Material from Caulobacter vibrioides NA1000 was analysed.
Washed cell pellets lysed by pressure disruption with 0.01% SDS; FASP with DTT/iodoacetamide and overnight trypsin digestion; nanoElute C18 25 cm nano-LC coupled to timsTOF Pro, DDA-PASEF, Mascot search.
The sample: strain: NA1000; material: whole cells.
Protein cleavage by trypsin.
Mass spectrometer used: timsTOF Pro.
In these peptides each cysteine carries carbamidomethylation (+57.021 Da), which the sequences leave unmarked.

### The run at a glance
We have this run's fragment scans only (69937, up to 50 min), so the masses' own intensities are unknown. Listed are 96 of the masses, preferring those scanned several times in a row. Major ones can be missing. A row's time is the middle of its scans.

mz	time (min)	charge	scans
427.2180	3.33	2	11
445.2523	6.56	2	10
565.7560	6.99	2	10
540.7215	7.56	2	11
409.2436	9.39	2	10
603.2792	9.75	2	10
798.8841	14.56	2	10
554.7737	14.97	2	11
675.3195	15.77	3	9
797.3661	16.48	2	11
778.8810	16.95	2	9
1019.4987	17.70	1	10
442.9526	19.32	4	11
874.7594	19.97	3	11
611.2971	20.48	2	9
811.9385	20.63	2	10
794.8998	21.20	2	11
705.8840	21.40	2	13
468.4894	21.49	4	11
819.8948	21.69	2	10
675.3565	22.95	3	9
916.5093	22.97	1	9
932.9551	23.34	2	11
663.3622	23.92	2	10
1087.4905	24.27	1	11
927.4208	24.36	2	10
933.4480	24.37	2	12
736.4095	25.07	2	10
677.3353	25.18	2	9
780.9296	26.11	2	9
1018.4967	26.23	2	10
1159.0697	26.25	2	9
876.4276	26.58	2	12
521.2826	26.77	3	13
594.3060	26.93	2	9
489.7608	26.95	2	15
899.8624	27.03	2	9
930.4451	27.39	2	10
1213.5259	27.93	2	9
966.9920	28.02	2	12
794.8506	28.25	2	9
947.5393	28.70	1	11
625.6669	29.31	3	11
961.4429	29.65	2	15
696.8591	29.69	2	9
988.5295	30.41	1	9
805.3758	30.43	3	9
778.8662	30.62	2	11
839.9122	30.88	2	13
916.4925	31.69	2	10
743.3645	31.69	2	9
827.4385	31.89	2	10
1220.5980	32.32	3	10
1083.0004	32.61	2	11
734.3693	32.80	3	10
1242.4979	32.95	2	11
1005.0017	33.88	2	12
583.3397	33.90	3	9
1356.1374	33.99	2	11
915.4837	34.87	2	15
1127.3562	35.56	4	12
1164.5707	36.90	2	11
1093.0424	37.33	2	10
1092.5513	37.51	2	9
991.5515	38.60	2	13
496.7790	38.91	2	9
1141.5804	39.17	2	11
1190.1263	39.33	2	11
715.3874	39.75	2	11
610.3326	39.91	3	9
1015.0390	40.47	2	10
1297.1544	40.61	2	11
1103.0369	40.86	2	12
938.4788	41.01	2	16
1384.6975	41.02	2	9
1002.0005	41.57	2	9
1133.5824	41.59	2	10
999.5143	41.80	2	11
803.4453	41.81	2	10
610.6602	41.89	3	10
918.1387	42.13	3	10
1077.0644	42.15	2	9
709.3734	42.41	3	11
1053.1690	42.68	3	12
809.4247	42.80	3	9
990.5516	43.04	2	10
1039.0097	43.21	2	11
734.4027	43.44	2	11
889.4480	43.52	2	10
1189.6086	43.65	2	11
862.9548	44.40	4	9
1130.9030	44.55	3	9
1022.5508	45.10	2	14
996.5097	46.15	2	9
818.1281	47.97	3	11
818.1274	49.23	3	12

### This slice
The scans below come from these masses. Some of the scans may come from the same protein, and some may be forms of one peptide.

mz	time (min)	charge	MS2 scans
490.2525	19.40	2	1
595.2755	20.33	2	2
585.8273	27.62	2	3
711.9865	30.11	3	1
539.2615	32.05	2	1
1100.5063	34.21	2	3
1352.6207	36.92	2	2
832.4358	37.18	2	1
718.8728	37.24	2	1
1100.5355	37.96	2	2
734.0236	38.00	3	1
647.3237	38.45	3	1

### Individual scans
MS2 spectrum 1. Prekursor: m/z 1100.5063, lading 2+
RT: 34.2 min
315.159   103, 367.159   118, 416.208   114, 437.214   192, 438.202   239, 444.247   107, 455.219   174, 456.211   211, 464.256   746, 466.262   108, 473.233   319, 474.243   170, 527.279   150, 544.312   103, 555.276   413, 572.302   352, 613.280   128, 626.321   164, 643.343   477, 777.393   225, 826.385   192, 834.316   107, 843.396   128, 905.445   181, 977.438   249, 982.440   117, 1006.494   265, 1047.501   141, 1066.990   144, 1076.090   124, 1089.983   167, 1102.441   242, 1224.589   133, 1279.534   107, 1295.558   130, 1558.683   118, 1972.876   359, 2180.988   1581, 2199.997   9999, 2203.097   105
Putative IDs: {"QVSSAVASMDSMTQQNASMVK": "80%", "QVSSAVASMDSMTQQNAAM(+15.99)VK": "10%"}
Peak assignments for the first candidate:
m/z 464.256: y4
m/z 777.393: y7 +QNA
m/z 905.445: y8 +Q
m/z 1006.494: y9 +T
m/z 1224.589: y11 +SM
m/z 1972.876: y19
m/z 473.233: b5
m/z 572.302: b6 +V
m/z 643.343: b7 +A
m/z 1295.558: b13
m/z 455.219: b5-H2O
m/z 456.211: b5-NH3
m/z 555.276: b6-NH3
m/z 626.321: b7-NH3
m/z 843.396: b9-H2O
m/z 544.312: a6
m/z 2199.997: precursor

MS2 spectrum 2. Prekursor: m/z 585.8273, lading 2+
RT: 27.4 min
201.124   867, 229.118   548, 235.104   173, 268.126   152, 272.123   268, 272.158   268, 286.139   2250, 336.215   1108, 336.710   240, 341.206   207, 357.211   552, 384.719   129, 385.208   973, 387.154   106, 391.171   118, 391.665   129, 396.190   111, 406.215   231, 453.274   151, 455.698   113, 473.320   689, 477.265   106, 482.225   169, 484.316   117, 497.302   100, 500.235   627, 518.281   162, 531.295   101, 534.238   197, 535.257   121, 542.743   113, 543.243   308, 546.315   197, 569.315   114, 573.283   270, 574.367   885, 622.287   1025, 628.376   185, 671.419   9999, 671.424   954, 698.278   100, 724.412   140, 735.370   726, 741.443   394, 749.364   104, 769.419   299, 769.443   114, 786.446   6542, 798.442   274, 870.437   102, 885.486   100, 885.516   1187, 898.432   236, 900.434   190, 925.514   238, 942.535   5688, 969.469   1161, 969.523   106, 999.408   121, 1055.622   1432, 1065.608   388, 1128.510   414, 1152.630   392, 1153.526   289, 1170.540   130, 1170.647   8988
Putative IDs: {"DLGVDPTGLKR": "99%"}
Peak assignments:
m/z 473.320: y4
m/z 574.367: y5 +T
m/z 671.419: y6 +P
m/z 336.215: y6++
m/z 786.446: y7 +D
m/z 885.516: y8 +V
m/z 942.535: y9 +G
m/z 1055.622: y10 +L
m/z 229.118: b2 +DL
m/z 286.139: b3 +G
m/z 385.208: b4 +V
m/z 500.235: b5 +D
m/z 769.419: y7-NH3
m/z 384.719: y7-H2O++
m/z 925.514: y9-NH3
m/z 268.126: b3-H2O
m/z 482.225: b5-H2O
m/z 201.124: a2
m/z 357.211: a4
m/z 1170.647: precursor
m/z 272.123: GVD internal
Probably mixed in: TVAYISEQMK (2+, m/z 585.30): b3 272.158, y3 406.215, y4 535.257, y5 622.287, y6 735.370, y7 898.432, y8 969.469

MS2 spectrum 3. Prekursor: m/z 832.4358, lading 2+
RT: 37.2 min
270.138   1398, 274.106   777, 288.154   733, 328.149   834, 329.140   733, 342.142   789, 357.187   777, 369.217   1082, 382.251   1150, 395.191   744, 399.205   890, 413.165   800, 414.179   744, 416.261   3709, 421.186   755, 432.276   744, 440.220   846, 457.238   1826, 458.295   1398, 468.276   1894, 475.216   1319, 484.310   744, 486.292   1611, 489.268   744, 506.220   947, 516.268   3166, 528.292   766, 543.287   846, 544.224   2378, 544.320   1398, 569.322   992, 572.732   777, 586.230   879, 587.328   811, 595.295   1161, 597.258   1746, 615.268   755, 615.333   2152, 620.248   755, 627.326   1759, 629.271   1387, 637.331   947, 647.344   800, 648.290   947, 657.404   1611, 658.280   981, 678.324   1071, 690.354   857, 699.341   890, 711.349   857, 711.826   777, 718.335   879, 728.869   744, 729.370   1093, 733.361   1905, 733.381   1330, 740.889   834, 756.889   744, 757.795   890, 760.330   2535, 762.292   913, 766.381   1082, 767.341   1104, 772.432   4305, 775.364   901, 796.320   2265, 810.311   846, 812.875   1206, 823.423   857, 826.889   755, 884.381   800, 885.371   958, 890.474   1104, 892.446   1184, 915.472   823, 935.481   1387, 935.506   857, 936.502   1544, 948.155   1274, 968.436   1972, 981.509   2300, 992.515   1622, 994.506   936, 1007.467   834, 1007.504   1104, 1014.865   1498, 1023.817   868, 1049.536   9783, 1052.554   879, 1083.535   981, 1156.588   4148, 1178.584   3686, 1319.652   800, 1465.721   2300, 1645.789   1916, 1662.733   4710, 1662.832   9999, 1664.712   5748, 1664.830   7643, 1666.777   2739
Putative IDs: {"VVSSLEGGYDLQALGR": "99%"}
Peak assignments:
m/z 416.261: y4
m/z 544.320: y5 +Q
m/z 657.404: y6 +L
m/z 772.432: y7 +D
m/z 992.515: y9 +GY
m/z 1049.536: y10 +G
m/z 1178.584: y11 +E
m/z 1465.721: y14 +SSL
m/z 733.361: y14++
m/z 486.292: b5
m/z 615.333: b6 +E
m/z 729.370: b8 +GG
m/z 892.446: b9 +Y
m/z 1007.467: b10 +D
m/z 1319.652: b13 +LQA
m/z 516.268: y10-H2O++
m/z 637.331: y12-H2O++
m/z 458.295: a5
m/z 823.423: precursor-H2O++
m/z 288.154: SSL internal

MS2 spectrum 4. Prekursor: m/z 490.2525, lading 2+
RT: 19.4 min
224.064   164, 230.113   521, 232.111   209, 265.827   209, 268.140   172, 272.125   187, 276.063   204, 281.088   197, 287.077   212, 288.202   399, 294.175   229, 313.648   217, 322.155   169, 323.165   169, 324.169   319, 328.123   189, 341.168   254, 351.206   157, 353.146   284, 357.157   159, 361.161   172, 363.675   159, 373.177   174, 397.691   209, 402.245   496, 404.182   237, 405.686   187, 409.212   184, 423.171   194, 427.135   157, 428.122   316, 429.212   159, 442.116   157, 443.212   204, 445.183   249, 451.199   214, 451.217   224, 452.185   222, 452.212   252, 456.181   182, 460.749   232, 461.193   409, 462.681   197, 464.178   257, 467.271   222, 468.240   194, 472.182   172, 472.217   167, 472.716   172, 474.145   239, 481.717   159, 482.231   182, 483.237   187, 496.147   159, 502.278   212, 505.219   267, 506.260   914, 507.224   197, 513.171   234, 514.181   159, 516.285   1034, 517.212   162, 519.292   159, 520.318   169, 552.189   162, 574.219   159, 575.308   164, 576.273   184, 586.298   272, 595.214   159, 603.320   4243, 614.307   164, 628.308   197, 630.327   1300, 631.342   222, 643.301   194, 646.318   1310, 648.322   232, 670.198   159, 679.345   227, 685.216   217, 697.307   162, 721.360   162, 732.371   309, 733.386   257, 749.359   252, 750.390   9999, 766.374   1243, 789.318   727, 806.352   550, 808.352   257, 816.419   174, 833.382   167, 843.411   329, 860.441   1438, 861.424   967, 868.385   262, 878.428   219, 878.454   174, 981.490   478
Putative IDs: {"TQFSNNIR": "99%"}
Peak assignments:
m/z 288.202: y2 +IR
m/z 402.245: y3 +N
m/z 516.285: y4 +N
m/z 603.320: y5 +S
m/z 750.390: y6 +F
m/z 878.454: y7 +Q
m/z 230.113: b2 +TQ
m/z 586.298: y5-NH3
m/z 732.371: y6-H2O
m/z 860.441: y7-H2O
m/z 861.424: y7-NH3

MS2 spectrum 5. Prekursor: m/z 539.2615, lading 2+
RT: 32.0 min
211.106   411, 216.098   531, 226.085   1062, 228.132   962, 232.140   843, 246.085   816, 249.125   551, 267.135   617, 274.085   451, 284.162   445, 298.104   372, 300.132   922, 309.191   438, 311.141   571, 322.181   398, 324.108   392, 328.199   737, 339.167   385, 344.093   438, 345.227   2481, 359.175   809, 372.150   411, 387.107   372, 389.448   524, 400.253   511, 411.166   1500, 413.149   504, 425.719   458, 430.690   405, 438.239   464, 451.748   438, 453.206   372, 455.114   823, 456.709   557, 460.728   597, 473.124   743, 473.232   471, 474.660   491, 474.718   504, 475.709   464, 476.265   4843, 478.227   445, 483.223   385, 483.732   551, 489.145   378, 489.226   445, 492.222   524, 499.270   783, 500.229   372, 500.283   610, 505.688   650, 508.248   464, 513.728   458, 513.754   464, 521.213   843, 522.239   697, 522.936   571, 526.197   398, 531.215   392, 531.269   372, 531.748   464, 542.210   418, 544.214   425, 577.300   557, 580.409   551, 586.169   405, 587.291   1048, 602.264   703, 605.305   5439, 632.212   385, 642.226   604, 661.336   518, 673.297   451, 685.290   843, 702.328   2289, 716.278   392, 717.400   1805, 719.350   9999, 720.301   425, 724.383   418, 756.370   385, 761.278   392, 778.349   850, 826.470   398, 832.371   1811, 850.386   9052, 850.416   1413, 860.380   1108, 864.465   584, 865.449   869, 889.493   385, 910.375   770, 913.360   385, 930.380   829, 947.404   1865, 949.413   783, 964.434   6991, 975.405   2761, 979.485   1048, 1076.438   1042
Putative IDs: {"INMNEMIGR": "99%"}
Peak assignments:
m/z 232.140: y2 +GR
m/z 345.227: y3 +I
m/z 476.265: y4 +M
m/z 605.305: y5 +E
m/z 719.350: y6 +N
m/z 850.386: y7 +M
m/z 964.434: y8 +N
m/z 228.132: b2 +IN
m/z 359.175: b3 +M
m/z 602.264: b5 +NE
m/z 328.199: y3-NH3
m/z 587.291: y5-H2O
m/z 702.328: y6-NH3
m/z 832.371: y7-H2O
m/z 947.404: y8-NH3
m/z 211.106: b2-NH3
m/z 716.278: b6-NH3

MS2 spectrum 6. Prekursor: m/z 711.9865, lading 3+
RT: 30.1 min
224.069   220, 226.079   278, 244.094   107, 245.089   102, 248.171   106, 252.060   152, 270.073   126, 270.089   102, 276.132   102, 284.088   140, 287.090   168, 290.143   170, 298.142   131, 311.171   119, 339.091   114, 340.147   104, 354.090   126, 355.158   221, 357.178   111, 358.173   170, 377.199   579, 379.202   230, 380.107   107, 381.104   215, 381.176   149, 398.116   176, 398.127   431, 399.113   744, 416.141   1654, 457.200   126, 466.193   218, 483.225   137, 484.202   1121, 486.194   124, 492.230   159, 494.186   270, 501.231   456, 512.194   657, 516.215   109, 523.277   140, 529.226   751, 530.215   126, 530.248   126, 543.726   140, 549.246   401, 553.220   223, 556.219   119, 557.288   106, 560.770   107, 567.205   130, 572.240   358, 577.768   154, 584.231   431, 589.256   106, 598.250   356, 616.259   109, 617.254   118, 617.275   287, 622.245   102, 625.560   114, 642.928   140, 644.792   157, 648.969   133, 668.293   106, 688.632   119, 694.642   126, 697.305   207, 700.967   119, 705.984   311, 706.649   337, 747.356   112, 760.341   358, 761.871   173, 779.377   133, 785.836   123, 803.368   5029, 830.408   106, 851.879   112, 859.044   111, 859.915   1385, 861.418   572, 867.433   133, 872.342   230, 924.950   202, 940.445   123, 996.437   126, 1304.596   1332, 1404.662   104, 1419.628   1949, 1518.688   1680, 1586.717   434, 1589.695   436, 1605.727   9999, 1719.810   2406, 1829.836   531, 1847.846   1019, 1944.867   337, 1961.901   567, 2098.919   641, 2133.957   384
Putative IDs: {"GDNEISVDANRGDELGDMAR": "99%"}
Peak assignments:
m/z 377.199: y3 +MAR
m/z 492.230: y4 +D
m/z 549.246: y5 +G
m/z 617.275: y11++
m/z 1304.596: y12 +A
m/z 1419.628: y13 +D
m/z 1518.688: y14 +V
m/z 1605.727: y15 +S
m/z 803.368: y15++
m/z 859.915: y16++ +I
m/z 1847.846: y17 +E
m/z 1961.901: y18 +N
m/z 416.141: b4
m/z 529.226: b5 +I
m/z 616.259: b6 +S
m/z 1829.836: y17-H2O
m/z 1944.867: y18-NH3
m/z 270.073: b3-NH3
m/z 398.127: b4-H2O
m/z 399.113: b4-NH3
m/z 512.194: b5-NH3
m/z 598.250: b6-H2O
m/z 697.305: b7-H2O
m/z 577.768: b11-NH3++
m/z 501.231: a5
m/z 705.984: precursor-H2O+++
m/z 2133.957: precursor
m/z 244.094: NE internal
m/z 357.178: NEI internal

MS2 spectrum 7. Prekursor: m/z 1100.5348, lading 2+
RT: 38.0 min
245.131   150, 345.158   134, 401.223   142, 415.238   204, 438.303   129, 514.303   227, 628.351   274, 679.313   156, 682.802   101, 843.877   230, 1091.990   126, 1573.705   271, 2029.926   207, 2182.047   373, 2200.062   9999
Putative IDs: {"AVLMVNPEICSGHLNFQDR": "90%"}
Peak assignments:
m/z 679.313: y5
m/z 843.877: y14++
m/z 2029.926: y17 +LMV
m/z 415.238: b4
m/z 514.303: b5 +V
m/z 628.351: b6 +N
m/z 2200.062: precursor

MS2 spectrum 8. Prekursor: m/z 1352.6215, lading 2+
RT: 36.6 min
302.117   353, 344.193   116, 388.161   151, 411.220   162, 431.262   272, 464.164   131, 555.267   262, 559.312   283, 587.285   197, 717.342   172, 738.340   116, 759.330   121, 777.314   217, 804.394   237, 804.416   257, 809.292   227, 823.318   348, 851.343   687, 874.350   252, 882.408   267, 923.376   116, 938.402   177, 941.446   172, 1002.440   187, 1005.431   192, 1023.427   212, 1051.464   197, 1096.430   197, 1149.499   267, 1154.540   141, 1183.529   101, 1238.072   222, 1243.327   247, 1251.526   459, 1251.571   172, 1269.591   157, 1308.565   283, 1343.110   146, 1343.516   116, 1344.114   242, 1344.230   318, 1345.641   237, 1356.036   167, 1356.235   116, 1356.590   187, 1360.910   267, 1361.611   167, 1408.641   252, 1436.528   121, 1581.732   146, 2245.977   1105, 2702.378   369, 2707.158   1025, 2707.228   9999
Putative IDs: no confident match

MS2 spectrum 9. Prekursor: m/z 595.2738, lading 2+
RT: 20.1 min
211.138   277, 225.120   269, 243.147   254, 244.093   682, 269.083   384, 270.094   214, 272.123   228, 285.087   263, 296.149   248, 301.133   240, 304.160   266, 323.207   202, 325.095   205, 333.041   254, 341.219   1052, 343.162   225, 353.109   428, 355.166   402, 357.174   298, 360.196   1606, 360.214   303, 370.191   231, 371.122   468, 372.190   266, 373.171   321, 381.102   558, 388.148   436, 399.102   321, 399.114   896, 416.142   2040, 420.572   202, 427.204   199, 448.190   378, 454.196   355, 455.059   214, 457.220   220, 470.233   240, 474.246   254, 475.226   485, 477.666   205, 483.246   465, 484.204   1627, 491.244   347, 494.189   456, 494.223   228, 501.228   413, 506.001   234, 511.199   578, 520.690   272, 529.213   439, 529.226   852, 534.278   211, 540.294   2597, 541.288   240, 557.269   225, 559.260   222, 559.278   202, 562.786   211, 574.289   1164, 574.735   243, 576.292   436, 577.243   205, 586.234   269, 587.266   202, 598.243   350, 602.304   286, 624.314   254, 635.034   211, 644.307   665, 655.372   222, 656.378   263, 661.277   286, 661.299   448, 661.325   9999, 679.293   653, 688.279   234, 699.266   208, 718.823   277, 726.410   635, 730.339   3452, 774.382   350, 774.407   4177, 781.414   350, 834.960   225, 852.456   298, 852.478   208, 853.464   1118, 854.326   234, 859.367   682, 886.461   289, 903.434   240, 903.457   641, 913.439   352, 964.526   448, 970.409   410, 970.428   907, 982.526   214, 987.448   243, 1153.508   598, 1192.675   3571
Compared with scan 6, this peptide measures about 944.40 Da lighter. Recurring here: that scan's b4 and b5. Moved by the same mass: that scan's y12 to 360.196 (y3 here), y13 to 475.226 (y4 here), y14 to 574.289 (y5 here), y15 to 661.325 (y6 here), y17 to 903.457 (y8 here).
Putative IDs: {"GDNEISVDANR": "99%"}
Peak assignments:
m/z 360.196: y3 +ANR
m/z 475.226: y4 +D
m/z 574.289: y5 +V
m/z 661.325: y6 +S
m/z 774.407: y7 +I
m/z 903.457: y8 +E
m/z 416.142: b4
m/z 529.226: b5 +I
m/z 457.220: y4-H2O
m/z 557.269: y5-NH3
m/z 644.307: y6-NH3
m/z 269.083: b3-H2O
m/z 399.114: b4-NH3
m/z 598.243: b6-H2O
m/z 388.148: a4
m/z 501.228: a5
m/z 357.174: NEI internal
m/z 373.171: SVDA internal

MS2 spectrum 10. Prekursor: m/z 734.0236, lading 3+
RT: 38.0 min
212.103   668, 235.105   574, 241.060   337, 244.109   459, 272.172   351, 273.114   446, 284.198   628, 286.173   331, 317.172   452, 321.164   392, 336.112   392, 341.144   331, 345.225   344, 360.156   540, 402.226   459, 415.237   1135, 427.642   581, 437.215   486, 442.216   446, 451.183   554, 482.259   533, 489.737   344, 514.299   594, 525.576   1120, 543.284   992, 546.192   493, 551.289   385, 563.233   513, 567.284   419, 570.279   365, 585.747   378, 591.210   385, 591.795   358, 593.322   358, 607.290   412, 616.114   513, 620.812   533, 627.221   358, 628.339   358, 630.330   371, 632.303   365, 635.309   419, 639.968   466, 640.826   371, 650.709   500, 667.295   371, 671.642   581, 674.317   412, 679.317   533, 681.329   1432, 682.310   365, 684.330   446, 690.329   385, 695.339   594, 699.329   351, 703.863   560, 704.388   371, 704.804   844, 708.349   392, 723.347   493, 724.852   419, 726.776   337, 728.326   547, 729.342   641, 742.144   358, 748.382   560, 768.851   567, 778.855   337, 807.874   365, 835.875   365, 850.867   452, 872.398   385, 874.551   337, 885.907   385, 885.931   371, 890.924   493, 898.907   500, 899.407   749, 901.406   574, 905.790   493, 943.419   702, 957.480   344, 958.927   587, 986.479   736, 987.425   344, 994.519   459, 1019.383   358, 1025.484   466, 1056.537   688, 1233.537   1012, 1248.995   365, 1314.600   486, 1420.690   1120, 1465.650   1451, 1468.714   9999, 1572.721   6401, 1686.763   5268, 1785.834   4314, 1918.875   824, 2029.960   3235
Same neutral mass as scan 7, in a different charge state and at about the same time. Recurring here: that scan's b4, b5, b6, y5 and y17.
Putative IDs: {"AVLMVNPEICSGHLNFQDR": "90%"}
Peak assignments:
m/z 679.317: y5
m/z 986.479: y8 +GHL
m/z 1233.537: y10 +CS
m/z 1572.721: y13 +PEI
m/z 1686.763: y14 +N
m/z 1785.834: y15 +V
m/z 958.927: y16++ +M
m/z 2029.960: y17 +L
m/z 284.198: b3 +AVL
m/z 415.237: b4 +M
m/z 514.299: b5 +V
m/z 628.339: b6 +N
m/z 729.342: y12-H2O++
m/z 341.144: NPE internal

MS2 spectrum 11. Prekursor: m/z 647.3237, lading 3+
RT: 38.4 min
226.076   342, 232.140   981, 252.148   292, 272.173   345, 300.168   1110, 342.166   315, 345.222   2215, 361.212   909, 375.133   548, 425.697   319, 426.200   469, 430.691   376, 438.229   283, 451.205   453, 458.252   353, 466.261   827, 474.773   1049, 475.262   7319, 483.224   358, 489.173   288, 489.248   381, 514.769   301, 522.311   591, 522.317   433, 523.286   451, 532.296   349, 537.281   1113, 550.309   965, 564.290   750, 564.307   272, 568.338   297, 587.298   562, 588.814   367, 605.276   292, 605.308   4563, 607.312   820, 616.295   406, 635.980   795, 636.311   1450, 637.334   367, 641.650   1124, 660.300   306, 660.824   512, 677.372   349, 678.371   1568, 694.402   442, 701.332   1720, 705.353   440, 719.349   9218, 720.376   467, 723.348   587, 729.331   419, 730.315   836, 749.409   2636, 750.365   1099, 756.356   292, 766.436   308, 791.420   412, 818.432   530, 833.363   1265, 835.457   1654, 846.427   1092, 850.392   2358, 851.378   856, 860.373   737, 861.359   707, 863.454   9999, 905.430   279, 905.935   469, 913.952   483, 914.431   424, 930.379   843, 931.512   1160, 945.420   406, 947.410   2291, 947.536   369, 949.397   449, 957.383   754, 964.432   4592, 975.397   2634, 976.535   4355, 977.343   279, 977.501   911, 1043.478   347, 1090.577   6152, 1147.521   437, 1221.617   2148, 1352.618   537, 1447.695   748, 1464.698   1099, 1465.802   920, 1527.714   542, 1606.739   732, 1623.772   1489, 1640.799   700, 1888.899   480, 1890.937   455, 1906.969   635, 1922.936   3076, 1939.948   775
Relative to scan 5, this peptide measures about 862.44 Da heavier. Shared peaks include scan 5's y2, y3, y5, y6, y7 and y8. Shifted by that mass: scan 5's b2 to 1090.577 (b9 here), b3 to 1221.617 (b10 here), b5 to 1464.698 (b12 here).
Putative IDs: {"LWLHQANINMNEMIGR": "99%"}
Peak assignments:
m/z 232.140: y2 +GR
m/z 345.222: y3 +I
m/z 605.308: y5 +EM
m/z 719.349: y6 +N
m/z 850.392: y7 +M
m/z 425.697: y7++
m/z 964.432: y8 +N
m/z 1527.714: y13
m/z 1640.799: y14 +L
m/z 300.168: b2 +LW
m/z 550.309: b4 +LH
m/z 678.371: b5 +Q
m/z 749.409: b6 +A
m/z 863.454: b7 +N
m/z 976.535: b8 +I
m/z 1090.577: b9 +N
m/z 1221.617: b10 +M
m/z 1464.698: b12 +NE
m/z 458.252: y4-H2O
m/z 587.298: y5-H2O
m/z 701.332: y6-H2O
m/z 833.363: y7-NH3
m/z 947.410: y8-NH3
m/z 1623.772: y14-NH3
m/z 905.430: y15-NH3++
m/z 846.427: b7-NH3
m/z 537.281: b9-NH3++
m/z 272.173: a2
m/z 522.317: a4
m/z 835.457: a7
m/z 641.650: precursor-NH3+++
m/z 1939.948: precursor
m/z 375.133: MNE internal
m/z 451.205: HQAN internal
m/z 489.173: NMNE internal
m/z 905.935: y15-NH3++ isotope

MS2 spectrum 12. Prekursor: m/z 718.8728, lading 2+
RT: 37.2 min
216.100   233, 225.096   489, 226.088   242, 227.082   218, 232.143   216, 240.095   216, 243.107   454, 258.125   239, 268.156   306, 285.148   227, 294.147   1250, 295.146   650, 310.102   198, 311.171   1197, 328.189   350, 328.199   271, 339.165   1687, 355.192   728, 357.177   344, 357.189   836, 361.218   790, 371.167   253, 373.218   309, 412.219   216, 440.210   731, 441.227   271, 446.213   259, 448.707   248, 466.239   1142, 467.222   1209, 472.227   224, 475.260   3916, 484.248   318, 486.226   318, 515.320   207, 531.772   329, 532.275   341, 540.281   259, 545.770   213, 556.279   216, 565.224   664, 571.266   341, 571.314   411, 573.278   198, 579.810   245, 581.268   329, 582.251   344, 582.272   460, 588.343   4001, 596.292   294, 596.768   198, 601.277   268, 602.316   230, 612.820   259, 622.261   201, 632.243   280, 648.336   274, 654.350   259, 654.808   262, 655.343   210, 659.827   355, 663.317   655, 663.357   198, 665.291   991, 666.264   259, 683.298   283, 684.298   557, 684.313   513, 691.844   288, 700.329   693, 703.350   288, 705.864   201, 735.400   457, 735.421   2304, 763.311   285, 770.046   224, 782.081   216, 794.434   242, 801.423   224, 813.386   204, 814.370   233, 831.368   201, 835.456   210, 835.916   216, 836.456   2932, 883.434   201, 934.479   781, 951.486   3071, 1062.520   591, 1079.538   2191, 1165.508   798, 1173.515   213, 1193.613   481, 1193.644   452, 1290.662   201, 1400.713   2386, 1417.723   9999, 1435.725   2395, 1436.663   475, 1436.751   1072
Putative IDs: unknown
Several fragments fit a peptide of similar m/z: QNLQDTFLNSVR (2+, m/z 717.87): b2 243.107, y3 361.218, y4 475.260, b4 484.248, y5 588.343, b6 700.329, y8 951.486

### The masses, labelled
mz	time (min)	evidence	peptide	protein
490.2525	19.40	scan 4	TQFSNNIR	3-oxoacyl-(Acyl-carrier-protein) synthase III (A0A0H3C9K7)
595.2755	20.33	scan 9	GDNEISVDANR	Methyl-accepting chemotaxis protein (A0A0H3CEE6)
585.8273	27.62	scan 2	DLGVDPTGLKR	3-oxoacyl-(Acyl-carrier-protein) synthase III (A0A0H3C9K7)
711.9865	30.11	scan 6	GDNEISVDANRGDELGDMAR	Methyl-accepting chemotaxis protein (A0A0H3CEE6)
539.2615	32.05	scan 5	INMNEMIGR	3-oxoacyl-(Acyl-carrier-protein) synthase III (A0A0H3C9K7)
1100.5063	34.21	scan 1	QVSSAVASMDSMTQQNASMVK (uncertain)	Methyl-accepting chemotaxis protein (A0A0H3CEE6), if the peptide is right
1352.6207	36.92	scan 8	not assigned	-
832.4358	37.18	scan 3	VVSSLEGGYDLQALGR	Acetylspermidine deacetylase (A0A0H3CB98)
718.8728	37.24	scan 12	not assigned	-
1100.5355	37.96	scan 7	AVLMVNPEICSGHLNFQDR	3-oxoacyl-(Acyl-carrier-protein) synthase III (A0A0H3C9K7)
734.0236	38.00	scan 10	AVLMVNPEICSGHLNFQDR	3-oxoacyl-(Acyl-carrier-protein) synthase III (A0A0H3C9K7)
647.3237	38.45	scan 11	LWLHQANINMNEMIGR	3-oxoacyl-(Acyl-carrier-protein) synthase III (A0A0H3C9K7)

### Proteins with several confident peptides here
- Scans 2, 4, 5, 7, 10 and 11: 5 peptides of 3-oxoacyl-(Acyl-carrier-protein) synthase III (CCNA_01509, A0A0H3C9K7). These scans cover residues 177-195, 229-236 and 282-308 of its 371 residues.
- Scans 6 and 9: 2 peptides of Methyl-accepting chemotaxis protein (CCNA_03247, A0A0H3CEE6). These scans cover residues 232-251 of its 613 residues. Scan 1 may belong here too.